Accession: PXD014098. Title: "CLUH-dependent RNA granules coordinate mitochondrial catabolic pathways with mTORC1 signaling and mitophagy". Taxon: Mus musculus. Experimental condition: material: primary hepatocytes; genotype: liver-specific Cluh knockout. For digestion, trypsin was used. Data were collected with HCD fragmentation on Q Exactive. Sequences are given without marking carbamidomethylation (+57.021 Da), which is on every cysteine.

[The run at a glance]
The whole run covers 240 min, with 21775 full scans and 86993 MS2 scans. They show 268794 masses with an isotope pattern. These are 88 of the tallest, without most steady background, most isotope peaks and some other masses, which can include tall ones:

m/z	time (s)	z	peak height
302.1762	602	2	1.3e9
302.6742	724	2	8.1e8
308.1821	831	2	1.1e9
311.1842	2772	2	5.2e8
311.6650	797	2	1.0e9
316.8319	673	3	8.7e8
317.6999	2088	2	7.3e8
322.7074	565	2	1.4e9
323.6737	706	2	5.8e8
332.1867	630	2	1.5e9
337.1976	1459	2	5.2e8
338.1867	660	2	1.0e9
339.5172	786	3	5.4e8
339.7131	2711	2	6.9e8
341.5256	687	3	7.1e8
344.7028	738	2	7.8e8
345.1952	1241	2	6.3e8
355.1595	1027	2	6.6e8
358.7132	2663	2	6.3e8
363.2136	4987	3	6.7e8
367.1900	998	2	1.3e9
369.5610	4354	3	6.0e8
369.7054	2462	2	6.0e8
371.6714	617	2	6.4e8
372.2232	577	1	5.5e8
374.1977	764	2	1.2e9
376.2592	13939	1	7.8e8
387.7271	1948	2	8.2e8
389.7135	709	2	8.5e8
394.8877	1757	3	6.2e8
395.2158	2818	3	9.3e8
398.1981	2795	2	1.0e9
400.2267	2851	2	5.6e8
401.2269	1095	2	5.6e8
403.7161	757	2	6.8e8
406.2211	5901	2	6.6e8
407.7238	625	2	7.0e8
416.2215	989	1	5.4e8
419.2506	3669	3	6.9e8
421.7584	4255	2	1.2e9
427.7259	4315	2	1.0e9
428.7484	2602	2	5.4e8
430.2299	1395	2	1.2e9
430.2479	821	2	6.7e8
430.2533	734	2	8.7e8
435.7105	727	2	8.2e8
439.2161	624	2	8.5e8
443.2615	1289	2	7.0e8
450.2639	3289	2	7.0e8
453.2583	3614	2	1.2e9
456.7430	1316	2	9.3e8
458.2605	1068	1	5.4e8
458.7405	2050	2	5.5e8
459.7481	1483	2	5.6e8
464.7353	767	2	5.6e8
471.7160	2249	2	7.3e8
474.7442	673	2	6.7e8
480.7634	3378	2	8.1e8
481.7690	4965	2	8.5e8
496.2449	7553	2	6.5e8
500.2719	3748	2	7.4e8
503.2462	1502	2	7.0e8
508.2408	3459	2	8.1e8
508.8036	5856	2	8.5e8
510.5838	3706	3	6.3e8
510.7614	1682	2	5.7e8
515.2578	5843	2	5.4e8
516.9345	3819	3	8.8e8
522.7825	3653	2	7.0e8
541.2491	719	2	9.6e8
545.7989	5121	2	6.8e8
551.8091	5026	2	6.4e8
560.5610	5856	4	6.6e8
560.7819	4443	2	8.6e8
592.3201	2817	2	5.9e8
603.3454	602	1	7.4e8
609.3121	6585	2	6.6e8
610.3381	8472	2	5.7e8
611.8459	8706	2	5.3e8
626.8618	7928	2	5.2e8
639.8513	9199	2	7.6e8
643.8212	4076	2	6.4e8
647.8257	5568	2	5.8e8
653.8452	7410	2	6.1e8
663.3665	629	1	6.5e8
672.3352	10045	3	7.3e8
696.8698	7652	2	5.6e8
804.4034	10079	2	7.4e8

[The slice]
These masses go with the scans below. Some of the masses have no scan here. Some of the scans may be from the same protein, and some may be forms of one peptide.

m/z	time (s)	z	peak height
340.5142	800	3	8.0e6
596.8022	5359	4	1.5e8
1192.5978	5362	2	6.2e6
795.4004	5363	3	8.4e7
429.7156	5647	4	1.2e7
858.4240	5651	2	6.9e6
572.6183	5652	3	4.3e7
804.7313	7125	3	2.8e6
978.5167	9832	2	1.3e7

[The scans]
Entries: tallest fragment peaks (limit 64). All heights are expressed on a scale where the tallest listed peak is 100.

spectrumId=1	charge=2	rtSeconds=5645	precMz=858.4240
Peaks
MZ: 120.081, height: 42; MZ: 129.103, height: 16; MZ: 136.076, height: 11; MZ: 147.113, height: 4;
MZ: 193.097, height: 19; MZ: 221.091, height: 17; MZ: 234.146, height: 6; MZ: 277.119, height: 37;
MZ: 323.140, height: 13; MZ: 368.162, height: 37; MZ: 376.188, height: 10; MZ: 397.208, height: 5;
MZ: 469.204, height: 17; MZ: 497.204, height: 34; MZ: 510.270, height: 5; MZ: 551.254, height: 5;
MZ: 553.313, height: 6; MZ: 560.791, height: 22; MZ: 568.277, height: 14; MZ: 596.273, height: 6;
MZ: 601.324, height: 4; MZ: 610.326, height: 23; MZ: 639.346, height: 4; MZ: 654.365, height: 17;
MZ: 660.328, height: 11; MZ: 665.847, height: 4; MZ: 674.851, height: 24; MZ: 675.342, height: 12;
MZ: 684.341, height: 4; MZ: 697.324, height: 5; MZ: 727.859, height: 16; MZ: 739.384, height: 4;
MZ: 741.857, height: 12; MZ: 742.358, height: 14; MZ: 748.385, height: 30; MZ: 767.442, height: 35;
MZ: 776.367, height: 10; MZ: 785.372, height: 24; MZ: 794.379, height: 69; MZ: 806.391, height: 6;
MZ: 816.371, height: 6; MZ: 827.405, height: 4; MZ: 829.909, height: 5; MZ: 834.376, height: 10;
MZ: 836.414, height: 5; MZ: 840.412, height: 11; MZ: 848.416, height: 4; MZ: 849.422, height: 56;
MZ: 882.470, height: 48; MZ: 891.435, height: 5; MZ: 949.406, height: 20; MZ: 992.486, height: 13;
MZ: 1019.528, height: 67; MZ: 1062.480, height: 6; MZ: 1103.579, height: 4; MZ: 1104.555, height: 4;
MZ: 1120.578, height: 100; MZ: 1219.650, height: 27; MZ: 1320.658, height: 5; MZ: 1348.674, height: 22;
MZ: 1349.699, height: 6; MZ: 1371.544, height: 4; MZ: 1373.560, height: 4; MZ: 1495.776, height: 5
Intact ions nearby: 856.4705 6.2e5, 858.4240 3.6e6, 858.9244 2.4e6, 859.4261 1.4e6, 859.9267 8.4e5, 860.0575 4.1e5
Marked peaks: y1 +K = 147.11, y2 +S = 234.15, y3 +Y = 397.21, y4 +R = 553.31, y5 +T = 654.37, y6 +I = 767.44, y7 +D = 882.47, y8 +H = 1019.53, y8²⁺ = 510.27, y9 +T = 1120.58, y9²⁺ = 560.79, y10 +V = 1219.65, y10²⁺ = 610.33, y11 +E = 1348.67, y11²⁺ = 674.85, y12 +F = 1495.78, y12²⁺ = 748.39, y13²⁺ +Y = 829.91, b2 +GY = 221.09, b3 +F = 368.16, b4 +E = 497.20, b5 +V = 596.27, b6 +T = 697.32, b7 +H = 834.38, b8 +D = 949.41, b9 +I = 1062.48, b11²⁺ +TR = 660.33, b12²⁺ +Y = 741.86, b13²⁺ +S = 785.37, y1-H2O = 129.10, y10-H2O²⁺ = 601.32, y11-H2O²⁺ = 665.85, y12-H2O²⁺ = 739.38, b7-H2O = 816.37, b13-H2O²⁺ = 776.37, a2 = 193.10, a5 = 568.28, parent-H2O²⁺ = 849.42, internal FE = 277.12, internal FEV = 376.19, imm(F) = 120.08, imm(Y) = 136.08, b12²⁺ 13C = 742.36
Match: GYFEVTHDITRYSK, near certain, 99%
Protein: Catalase (Cat, P24270)

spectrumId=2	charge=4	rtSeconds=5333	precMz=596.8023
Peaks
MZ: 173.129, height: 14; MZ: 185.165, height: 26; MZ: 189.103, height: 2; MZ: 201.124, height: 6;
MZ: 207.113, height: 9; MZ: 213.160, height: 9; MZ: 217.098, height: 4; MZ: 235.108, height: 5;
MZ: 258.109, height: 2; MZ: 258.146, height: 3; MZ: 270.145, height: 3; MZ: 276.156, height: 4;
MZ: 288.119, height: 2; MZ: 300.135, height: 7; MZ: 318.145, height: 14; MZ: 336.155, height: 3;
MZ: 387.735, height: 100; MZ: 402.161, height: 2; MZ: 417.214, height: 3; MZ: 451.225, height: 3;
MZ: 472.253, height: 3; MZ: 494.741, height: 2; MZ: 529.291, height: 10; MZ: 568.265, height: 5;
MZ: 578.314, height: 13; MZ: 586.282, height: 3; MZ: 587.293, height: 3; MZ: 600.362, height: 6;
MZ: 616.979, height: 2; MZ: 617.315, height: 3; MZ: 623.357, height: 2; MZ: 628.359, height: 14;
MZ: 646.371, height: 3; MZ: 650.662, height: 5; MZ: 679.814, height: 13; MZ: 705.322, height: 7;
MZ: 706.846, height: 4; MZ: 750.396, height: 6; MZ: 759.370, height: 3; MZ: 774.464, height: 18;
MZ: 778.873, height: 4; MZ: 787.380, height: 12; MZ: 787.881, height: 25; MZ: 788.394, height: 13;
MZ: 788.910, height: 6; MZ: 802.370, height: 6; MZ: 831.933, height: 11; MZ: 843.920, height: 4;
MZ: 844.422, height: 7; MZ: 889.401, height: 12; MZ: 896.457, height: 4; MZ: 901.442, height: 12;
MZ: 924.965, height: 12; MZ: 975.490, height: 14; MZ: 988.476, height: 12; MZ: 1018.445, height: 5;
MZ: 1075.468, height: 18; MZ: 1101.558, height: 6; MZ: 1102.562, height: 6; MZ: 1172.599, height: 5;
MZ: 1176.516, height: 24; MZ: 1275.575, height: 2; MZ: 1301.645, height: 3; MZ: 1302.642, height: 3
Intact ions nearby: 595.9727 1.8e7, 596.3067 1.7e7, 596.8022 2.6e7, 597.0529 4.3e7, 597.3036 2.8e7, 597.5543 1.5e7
Marked peaks: y7 = 774.46, y7²⁺ = 387.74, y11²⁺ = 623.36, y16²⁺ = 831.93, y17²⁺ +E = 896.46, y18²⁺ +G = 924.97, y18³⁺ = 616.98, y19²⁺ +T = 975.49, y19³⁺ = 650.66, b2 +FS = 235.11, b3 +T = 336.16, b2-H2O = 217.10, b3-H2O = 318.15, b4-H2O = 417.21, a2 = 207.11, internal VTG = 258.15, internal TGE = 288.12, internal DTVR = 472.25, internal PRGFA = 529.29, internal PRGFAV = 628.36, y18³⁺ 13C = 617.32
Match: FSTVTGESGSADTVRDPRGFAVK, very likely, 90%
Protein: Catalase (Cat, P24270)
Probable co-eluting peptide: VLGSQEALSPVHYEEK/3 at m/z 595.97, with b2 = 213.16, y2 = 276.16, y4 = 568.27, y5 = 705.32, y7 = 901.44, y8 = 988.48, y9 = 1101.56, y10 = 1172.60, y11 = 1301.65

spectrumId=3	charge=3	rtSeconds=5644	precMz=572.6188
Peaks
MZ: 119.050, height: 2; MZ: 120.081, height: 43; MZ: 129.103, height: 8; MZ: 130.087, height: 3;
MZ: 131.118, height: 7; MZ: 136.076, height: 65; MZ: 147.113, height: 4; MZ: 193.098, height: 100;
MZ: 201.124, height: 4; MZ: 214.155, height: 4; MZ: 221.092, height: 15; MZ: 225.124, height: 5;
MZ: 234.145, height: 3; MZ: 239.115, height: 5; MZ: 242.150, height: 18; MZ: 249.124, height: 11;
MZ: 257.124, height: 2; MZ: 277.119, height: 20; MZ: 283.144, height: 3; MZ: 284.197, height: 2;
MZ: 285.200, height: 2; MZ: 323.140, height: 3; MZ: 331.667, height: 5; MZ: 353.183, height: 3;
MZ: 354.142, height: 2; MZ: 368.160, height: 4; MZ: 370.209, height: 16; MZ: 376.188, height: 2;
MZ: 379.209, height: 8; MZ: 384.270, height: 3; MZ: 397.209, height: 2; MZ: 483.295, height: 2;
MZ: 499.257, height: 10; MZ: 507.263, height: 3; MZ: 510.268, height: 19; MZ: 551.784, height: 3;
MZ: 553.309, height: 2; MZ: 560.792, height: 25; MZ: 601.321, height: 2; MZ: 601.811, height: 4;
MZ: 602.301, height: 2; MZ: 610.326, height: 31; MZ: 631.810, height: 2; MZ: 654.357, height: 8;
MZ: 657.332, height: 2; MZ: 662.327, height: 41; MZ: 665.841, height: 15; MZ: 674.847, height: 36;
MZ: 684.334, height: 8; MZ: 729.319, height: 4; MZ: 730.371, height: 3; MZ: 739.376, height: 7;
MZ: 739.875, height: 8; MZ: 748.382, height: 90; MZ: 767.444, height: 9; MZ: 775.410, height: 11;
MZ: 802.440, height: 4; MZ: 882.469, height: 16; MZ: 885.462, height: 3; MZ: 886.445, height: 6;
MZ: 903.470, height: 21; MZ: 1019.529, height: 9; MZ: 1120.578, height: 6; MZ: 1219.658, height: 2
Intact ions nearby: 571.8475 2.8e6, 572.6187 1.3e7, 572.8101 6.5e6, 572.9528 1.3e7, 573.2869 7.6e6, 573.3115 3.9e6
Same neutral mass as scan 1, at another charge and at about the same time. The peaks in common include scan 1's y7, y8, y8²⁺, y9, y9²⁺, y10²⁺, y11²⁺ and y12²⁺.
Marked peaks: y1 +K = 147.11, y2 +S = 234.15, y3 +Y = 397.21, y4 +R = 553.31, y5 +T = 654.36, y6 +I = 767.44, y7 +D = 882.47, y8 +H = 1019.53, y8²⁺ = 510.27, y9 +T = 1120.58, y9²⁺ = 560.79, y10²⁺ +V = 610.33, y11²⁺ +E = 674.85, y12²⁺ +F = 748.38, y12³⁺ = 499.26, b2 +GY = 221.09, b3 +F = 368.16, y1-H2O = 129.10, y1-NH3 = 130.09, y9-H2O²⁺ = 551.78, y10-H2O²⁺ = 601.32, y10-NH3²⁺ = 601.81, y11-H2O²⁺ = 665.84, y12-H2O²⁺ = 739.38, y12-NH3²⁺ = 739.88, a2 = 193.10, internal VT = 201.12, internal TH = 239.12, internal FE-CO = 249.12, internal FE = 277.12, internal THD = 354.14, internal FEV = 376.19, imm(F) = 120.08, imm(Y) = 136.08
Match: GYFEVTHDITRYSK, near certain, 99%
Protein: Catalase (Cat, P24270)

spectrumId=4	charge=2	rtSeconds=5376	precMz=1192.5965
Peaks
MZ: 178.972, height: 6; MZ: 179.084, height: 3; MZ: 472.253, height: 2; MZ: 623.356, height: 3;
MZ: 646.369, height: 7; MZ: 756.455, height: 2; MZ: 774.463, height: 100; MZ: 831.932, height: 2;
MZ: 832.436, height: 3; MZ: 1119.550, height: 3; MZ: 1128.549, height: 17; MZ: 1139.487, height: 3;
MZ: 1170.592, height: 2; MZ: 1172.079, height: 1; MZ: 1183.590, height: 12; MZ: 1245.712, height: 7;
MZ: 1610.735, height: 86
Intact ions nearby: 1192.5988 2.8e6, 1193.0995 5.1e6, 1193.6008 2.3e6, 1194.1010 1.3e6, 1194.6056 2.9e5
Same neutral mass as scan 2, in a different charge state. Recurring here: scan 2's y7, y11²⁺ and y16²⁺.
Marked peaks: y7 = 774.46, y11 = 1245.71, y11²⁺ = 623.36, y16²⁺ = 831.93, b12 = 1139.49, b16 = 1610.74, b22²⁺ = 1119.55, parent-H2O²⁺ = 1183.59, internal DTVR = 472.25, y16²⁺ 13C = 832.44
Match: FSTVTGESGSADTVRDPRGFAVK, toss-up, 60%
Protein: Catalase (Cat, P24270), if the peptide is right

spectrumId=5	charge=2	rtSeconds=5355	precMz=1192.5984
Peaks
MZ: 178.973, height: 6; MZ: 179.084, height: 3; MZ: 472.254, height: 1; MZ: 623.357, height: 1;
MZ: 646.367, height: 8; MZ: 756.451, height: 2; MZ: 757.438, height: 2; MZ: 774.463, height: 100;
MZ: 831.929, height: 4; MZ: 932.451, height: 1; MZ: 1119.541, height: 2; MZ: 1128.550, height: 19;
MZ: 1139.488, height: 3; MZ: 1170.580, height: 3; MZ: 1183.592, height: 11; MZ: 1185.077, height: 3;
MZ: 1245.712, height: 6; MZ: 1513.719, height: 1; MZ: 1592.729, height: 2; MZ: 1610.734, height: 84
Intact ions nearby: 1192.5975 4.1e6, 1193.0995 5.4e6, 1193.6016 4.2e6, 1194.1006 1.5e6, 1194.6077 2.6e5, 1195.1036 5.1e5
The same neutral mass as scan 2, in a different charge state and at about the same time. The peaks in common include scan 2's y7, y11²⁺ and y16²⁺.
Marked peaks: y7 = 774.46, y11 = 1245.71, y11²⁺ = 623.36, y16²⁺ = 831.93, b12 = 1139.49, b16 = 1610.73, b18²⁺ +PR = 932.45, b22²⁺ = 1119.54, y7-NH3 = 757.44, b16-H2O = 1592.73, parent-H2O²⁺ = 1183.59, internal DTVR = 472.25
Match: FSTVTGESGSADTVRDPRGFAVK, toss-up, 60%
Protein: Catalase (Cat, P24270), if the peptide is right

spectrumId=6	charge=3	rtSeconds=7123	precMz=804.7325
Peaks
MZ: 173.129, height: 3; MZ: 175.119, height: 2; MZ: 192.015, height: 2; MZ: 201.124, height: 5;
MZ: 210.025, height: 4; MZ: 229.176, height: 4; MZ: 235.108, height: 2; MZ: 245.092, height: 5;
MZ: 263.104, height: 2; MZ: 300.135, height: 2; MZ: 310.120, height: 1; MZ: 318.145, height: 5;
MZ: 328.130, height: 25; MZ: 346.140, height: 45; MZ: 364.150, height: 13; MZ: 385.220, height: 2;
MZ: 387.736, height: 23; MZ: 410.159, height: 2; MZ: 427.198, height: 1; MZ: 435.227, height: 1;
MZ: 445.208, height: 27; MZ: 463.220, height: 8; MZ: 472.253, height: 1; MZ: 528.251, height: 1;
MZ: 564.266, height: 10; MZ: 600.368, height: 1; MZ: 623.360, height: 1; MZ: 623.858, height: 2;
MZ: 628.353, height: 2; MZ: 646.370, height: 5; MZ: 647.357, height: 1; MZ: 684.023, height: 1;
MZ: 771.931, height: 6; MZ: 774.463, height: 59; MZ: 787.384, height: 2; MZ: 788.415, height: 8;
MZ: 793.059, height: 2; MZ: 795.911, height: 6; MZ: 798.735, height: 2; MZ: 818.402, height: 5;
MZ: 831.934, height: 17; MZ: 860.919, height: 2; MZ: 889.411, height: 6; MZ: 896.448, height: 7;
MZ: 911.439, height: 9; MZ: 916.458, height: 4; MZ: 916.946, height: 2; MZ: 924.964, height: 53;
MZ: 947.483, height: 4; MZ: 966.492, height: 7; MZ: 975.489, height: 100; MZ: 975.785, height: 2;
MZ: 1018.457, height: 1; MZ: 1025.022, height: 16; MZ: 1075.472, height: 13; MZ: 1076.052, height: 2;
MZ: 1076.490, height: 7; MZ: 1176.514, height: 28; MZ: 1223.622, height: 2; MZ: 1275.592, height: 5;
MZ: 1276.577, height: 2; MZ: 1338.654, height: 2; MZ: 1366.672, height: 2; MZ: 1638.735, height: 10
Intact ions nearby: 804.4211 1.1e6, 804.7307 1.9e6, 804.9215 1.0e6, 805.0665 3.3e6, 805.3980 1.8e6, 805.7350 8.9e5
Marked peaks: y7 = 774.46, y7²⁺ = 387.74, y11²⁺ = 623.36, y15²⁺ = 788.42, y16²⁺ +S = 831.93, y17²⁺ +E = 896.45, y18²⁺ +G = 924.96, y19²⁺ +T = 975.49, y20²⁺ +V = 1025.02, b2 +(fo)-FS = 263.10, b3 +T = 364.15, b4 +V = 463.22, b5 +T = 564.27, b16 = 1638.74, y18-NH3²⁺ = 916.46, y19-H2O²⁺ = 966.49, b2-H2O = 245.09, b3-H2O = 346.14, b4-H2O = 445.21, a2 = 235.11, a4 = 435.23, parent-H2O³⁺ = 798.74, internal TV-CO = 173.13, internal TV = 201.12, internal DTVR = 472.25, internal PRGFAV = 628.35, y11²⁺ 13C = 623.86
Match: (fo)-FSTVTGESGSADTVRDPRGFAVK, toss-up, 40%
Protein: Catalase (Cat, P24270), if the peptide is right

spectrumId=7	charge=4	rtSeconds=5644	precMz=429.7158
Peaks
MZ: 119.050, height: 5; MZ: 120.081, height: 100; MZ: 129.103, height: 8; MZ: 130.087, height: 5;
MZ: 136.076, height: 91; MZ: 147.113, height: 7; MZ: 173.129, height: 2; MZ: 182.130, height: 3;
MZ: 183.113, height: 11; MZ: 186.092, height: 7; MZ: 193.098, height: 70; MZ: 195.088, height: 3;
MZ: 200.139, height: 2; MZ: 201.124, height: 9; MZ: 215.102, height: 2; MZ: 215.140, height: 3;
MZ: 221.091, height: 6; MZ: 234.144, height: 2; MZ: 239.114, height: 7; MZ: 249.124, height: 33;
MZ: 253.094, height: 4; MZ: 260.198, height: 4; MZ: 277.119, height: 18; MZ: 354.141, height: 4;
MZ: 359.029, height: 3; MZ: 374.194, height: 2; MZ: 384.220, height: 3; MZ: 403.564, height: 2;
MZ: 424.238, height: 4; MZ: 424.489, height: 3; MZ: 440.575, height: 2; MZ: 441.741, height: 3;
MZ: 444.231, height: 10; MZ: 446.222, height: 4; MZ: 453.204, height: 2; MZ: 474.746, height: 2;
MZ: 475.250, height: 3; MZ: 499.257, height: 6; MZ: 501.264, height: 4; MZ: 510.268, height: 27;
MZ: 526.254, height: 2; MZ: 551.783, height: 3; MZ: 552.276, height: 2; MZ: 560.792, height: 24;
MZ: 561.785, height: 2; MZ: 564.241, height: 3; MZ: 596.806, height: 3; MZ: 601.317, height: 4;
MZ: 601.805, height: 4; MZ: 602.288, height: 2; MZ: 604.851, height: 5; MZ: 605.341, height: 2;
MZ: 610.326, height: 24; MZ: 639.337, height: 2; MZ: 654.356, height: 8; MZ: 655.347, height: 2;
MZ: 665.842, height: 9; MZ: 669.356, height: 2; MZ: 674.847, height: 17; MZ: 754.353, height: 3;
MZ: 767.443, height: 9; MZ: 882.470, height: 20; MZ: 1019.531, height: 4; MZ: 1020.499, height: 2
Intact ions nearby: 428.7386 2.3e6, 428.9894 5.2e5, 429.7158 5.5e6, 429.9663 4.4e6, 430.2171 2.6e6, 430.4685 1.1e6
The same neutral mass as scan 3, at another charge and at about the same time. Shared peaks include that scan's y6, y7, y8, y8²⁺, y9²⁺, y10²⁺, y11²⁺ and y12³⁺.
Marked peaks: y1 +K = 147.11, y2 +S = 234.14, y5 +TRY = 654.36, y6 +I = 767.44, y7 +D = 882.47, y7²⁺ = 441.74, y8 +H = 1019.53, y8²⁺ = 510.27, y9²⁺ +T = 560.79, y9³⁺ = 374.19, y10²⁺ +V = 610.33, y11²⁺ +E = 674.85, y12³⁺ +F = 499.26, b2 +GY = 221.09, y1-H2O = 129.10, y1-NH3 = 130.09, y8-H2O²⁺ = 501.26, y9-H2O²⁺ = 551.78, y9-NH3²⁺ = 552.28, y10-H2O²⁺ = 601.32, y11-H2O²⁺ = 665.84, a2 = 193.10, internal VT-CO = 173.13, internal VT-H2O = 183.11, internal VT = 201.12, internal IT = 215.14, internal TH = 239.11, internal FE-CO = 249.12, internal HD = 253.09, internal FE = 277.12, internal THD = 354.14, imm(F) = 120.08, imm(Y) = 136.08
Match: GYFEVTHDITRYSK, near certain, 99%
Protein: Catalase (Cat, P24270)

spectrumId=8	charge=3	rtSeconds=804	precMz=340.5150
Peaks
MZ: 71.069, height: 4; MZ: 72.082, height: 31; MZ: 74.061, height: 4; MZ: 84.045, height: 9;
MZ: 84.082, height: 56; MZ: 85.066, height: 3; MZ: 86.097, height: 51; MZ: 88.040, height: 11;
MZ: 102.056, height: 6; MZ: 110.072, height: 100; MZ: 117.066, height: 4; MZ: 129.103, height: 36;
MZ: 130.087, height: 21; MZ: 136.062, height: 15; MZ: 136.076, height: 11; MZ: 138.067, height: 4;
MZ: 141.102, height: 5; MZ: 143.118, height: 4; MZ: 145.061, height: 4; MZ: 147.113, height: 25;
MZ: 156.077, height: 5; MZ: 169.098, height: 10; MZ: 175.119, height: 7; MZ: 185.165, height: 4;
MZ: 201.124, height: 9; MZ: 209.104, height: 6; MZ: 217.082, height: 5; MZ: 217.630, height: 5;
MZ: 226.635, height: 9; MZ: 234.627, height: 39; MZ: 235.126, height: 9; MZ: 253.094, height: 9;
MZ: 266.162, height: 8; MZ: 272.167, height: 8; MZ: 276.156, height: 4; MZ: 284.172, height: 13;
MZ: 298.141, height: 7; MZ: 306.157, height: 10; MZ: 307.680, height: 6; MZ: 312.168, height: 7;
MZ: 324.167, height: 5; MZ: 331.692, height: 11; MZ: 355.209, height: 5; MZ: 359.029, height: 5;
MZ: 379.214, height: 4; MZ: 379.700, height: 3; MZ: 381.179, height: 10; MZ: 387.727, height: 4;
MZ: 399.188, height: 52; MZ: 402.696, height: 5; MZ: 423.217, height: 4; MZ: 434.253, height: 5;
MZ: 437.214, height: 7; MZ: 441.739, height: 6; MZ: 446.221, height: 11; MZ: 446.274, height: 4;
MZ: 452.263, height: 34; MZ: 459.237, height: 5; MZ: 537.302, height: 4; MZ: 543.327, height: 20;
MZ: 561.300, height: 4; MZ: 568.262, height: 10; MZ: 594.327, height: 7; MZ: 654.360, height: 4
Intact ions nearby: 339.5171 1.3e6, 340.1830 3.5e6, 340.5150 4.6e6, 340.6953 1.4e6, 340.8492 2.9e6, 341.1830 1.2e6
Marked peaks: y1 +K = 147.11, y1²⁺ = 74.06, y2 +H = 284.17, y3 +A = 355.21, y4 +P = 452.26, y4²⁺ = 226.64, b2 +PA = 169.10, b3 +E = 298.14, b4 +T = 399.19, y1-H2O = 129.10, y1-NH3 = 130.09, y2-H2O = 266.16, y4-H2O = 434.25, b4-H2O = 381.18, a2 = 141.10, internal PAH = 306.16, imm(E-H2O) = 84.05, imm(K-NH3) = 84.08, imm(E) = 102.06, imm(H) = 110.07
Match: PAETPAPAHK with an M+1 precursor, likely, 80%

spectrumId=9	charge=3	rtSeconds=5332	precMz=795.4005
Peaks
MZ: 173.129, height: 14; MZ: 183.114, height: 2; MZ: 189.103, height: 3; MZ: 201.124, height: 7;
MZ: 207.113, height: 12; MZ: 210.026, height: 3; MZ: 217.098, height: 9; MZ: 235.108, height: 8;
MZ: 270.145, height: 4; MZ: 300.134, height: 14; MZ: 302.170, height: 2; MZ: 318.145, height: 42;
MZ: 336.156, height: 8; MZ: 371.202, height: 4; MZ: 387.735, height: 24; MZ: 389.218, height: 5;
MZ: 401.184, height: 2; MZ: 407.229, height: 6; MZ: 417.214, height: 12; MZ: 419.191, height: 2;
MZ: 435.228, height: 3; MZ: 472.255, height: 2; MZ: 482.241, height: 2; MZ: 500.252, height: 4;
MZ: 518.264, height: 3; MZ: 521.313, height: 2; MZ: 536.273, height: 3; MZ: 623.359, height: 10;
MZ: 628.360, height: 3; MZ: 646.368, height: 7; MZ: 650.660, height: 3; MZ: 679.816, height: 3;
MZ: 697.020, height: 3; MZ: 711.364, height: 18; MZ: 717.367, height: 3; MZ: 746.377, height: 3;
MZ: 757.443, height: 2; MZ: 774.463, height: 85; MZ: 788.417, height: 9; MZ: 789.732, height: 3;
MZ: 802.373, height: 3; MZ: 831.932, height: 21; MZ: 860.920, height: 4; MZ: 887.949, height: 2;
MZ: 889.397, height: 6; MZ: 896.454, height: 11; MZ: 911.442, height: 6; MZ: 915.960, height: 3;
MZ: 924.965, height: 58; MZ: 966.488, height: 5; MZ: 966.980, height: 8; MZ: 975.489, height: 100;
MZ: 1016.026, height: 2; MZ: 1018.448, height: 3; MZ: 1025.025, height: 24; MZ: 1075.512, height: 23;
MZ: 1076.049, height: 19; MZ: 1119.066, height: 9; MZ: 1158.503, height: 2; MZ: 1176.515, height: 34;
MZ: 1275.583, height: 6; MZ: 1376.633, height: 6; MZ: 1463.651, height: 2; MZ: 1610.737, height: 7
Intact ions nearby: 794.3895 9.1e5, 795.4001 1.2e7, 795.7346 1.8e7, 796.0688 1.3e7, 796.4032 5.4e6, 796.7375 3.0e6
Same neutral mass as scan 2, at another charge and at about the same time. Recurring here: scan 2's b3, y7, y7²⁺, y11²⁺, y16²⁺, y17²⁺, y18²⁺ and y19²⁺.
Marked peaks: y5 = 521.31, y7 +PR = 774.46, y7²⁺ = 387.74, y11²⁺ = 623.36, y15²⁺ = 788.42, y16²⁺ +S = 831.93, y17²⁺ +E = 896.45, y18²⁺ +G = 924.97, y19²⁺ +T = 975.49, y20²⁺ +V = 1025.03, y21³⁺ +T = 717.37, y22²⁺ +S = 1119.07, y22³⁺ = 746.38, b2 +FS = 235.11, b3 +T = 336.16, b4 +V = 435.23, b5 +T = 536.27, b16 = 1610.74, y7-NH3 = 757.44, y17-NH3²⁺ = 887.95, y18-H2O²⁺ = 915.96, y19-H2O²⁺ = 966.49, y19-NH3²⁺ = 966.98, y20-H2O²⁺ = 1016.03, b2-H2O = 217.10, b3-H2O = 318.15, b4-H2O = 417.21, b5-H2O = 518.26, a2 = 207.11, a4 = 407.23, parent-NH3³⁺ = 789.73, internal TV-CO = 173.13, internal TV-H2O = 183.11, internal TV = 201.12, internal TVT = 302.17, internal VRD = 371.20, internal DTVR = 472.26, internal PRGFAV = 628.36
Match: FSTVTGESGSADTVRDPRGFAVK, near certain, 99%
Protein: Catalase (Cat, P24270)

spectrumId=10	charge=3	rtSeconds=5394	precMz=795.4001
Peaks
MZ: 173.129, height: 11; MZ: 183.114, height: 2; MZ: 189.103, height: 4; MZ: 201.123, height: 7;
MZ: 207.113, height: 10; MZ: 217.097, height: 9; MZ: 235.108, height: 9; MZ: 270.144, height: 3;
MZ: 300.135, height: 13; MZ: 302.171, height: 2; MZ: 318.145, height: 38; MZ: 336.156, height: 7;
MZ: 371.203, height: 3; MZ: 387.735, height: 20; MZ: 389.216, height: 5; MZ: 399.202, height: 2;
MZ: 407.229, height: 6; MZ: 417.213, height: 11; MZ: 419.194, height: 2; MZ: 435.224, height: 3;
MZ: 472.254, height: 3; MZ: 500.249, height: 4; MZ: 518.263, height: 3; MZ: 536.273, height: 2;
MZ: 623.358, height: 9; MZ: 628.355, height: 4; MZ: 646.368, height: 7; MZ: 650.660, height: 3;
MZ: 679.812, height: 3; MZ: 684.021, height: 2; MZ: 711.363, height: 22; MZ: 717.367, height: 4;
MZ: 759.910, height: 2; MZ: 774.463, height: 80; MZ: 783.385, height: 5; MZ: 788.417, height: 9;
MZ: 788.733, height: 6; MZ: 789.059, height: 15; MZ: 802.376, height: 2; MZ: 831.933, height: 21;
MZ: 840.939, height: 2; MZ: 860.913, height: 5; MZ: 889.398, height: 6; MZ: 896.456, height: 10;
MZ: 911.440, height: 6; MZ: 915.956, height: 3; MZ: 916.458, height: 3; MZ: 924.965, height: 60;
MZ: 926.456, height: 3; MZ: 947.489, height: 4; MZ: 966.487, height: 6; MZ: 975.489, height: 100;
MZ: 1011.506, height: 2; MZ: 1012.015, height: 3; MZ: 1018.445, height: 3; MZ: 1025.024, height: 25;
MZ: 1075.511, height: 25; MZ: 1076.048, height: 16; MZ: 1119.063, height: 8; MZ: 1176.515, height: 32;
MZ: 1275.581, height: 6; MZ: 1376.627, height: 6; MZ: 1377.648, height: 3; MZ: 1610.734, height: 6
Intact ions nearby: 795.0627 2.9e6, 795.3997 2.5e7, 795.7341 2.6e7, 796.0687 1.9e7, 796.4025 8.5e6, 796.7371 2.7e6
The same precursor as scan 9. Recurring here: that scan's y15²⁺, y16²⁺, y17²⁺, y18²⁺, y19²⁺, y20²⁺, y21³⁺ and y22²⁺.
Marked peaks: y7 = 774.46, y7²⁺ = 387.74, y11²⁺ = 623.36, y14²⁺ +SAD = 759.91, y15²⁺ +G = 788.42, y16²⁺ +S = 831.93, y17²⁺ +E = 896.46, y18²⁺ +G = 924.97, y19²⁺ +T = 975.49, y20²⁺ +V = 1025.02, y21³⁺ +T = 717.37, y22²⁺ +S = 1119.06, b2 +FS = 235.11, b3 +T = 336.16, b4 +V = 435.22, b5 +T = 536.27, b16 = 1610.73, y18-H2O²⁺ = 915.96, y18-NH3²⁺ = 916.46, y19-H2O²⁺ = 966.49, b2-H2O = 217.10, b3-H2O = 318.15, b4-H2O = 417.21, b5-H2O = 518.26, a2 = 207.11, a4 = 407.23, internal TV-CO = 173.13, internal TV-H2O = 183.11, internal TV = 201.12, internal TVT = 302.17, internal VRD = 371.20, internal DTVR = 472.25, internal PRGFAV = 628.36
Match: FSTVTGESGSADTVRDPRGFAVK, near certain, 99%
Protein: Catalase (Cat, P24270)

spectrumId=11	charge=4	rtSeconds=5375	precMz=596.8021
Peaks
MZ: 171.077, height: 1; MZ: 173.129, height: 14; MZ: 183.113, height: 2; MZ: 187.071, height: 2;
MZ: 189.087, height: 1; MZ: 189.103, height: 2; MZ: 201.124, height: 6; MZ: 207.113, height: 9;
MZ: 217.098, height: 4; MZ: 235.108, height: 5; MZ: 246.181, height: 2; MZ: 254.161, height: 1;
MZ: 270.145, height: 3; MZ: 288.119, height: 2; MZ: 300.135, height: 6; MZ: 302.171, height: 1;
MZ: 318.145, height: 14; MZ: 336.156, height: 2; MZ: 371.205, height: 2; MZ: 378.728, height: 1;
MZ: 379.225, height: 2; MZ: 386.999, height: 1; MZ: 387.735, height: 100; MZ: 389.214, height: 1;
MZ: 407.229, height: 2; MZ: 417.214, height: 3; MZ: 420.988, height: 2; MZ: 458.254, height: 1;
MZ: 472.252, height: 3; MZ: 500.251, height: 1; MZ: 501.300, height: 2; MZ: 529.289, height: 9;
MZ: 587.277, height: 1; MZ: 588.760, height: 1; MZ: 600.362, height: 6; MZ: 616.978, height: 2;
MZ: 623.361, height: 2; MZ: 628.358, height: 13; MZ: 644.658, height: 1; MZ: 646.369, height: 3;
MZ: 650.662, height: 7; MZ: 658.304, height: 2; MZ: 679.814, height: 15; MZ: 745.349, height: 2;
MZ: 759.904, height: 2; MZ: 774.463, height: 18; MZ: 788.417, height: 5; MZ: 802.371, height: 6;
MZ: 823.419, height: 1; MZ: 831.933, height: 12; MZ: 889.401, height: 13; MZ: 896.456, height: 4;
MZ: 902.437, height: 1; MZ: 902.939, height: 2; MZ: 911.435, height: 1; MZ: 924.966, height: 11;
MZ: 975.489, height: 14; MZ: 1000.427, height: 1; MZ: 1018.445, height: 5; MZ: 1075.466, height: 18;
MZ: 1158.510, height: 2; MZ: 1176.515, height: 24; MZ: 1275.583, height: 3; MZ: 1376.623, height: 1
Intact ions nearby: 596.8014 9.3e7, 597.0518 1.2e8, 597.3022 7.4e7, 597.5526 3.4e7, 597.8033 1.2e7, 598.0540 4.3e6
The same neutral mass as scan 9, at another charge. Shared peaks include that scan's y7, y7²⁺, y11²⁺, y15²⁺, y16²⁺, y17²⁺, y18²⁺ and y19²⁺.
Marked peaks: y2 +VK = 246.18, y7 = 774.46, y7²⁺ = 387.74, y11²⁺ = 623.36, y14²⁺ +SAD = 759.90, y15²⁺ +G = 788.42, y16²⁺ +S = 831.93, y17²⁺ +E = 896.46, y18²⁺ +G = 924.97, y18³⁺ = 616.98, y19²⁺ +T = 975.49, y19³⁺ = 650.66, b2 +FS = 235.11, b3 +T = 336.16, y7-NH3²⁺ = 379.23, y16-NH3²⁺ = 823.42, b2-H2O = 217.10, b3-H2O = 318.15, b4-H2O = 417.21, a2 = 207.11, internal ST-H2O = 171.08, internal TV-CO = 173.13, internal TV-H2O = 183.11, internal GE = 187.07, internal ST = 189.09, internal TV = 201.12, internal PR = 254.16, internal TGE = 288.12, internal TVT = 302.17, internal VRD = 371.21, internal PRGF = 458.25, internal DTVR = 472.25, internal PRGFA = 529.29, internal PRGFAV = 628.36
Match: FSTVTGESGSADTVRDPRGFAVK, near certain, 99%
Protein: Catalase (Cat, P24270)

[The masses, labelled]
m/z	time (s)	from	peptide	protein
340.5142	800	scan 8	PAETPAPAHK with an M+1 precursor (uncertain)	-
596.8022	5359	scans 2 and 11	FSTVTGESGSADTVRDPRGFAVK	Cat
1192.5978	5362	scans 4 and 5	FSTVTGESGSADTVRDPRGFAVK (uncertain)	Cat, if the peptide is right
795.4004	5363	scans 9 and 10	FSTVTGESGSADTVRDPRGFAVK	Cat
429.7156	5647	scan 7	GYFEVTHDITRYSK	Cat
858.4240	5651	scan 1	GYFEVTHDITRYSK	Cat
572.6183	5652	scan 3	GYFEVTHDITRYSK	Cat
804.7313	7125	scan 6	(fo)-FSTVTGESGSADTVRDPRGFAVK (only a guess)	Cat, if the peptide is right
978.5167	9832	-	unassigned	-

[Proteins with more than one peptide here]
- Scans 1, 2, 3, 7, 9, 10 and 11: 2 peptides of Catalase (Cat, P24270). These scans cover residues 83-96 and 113-135 of its 527 residues. Scans 4, 5 and 6 may belong here too.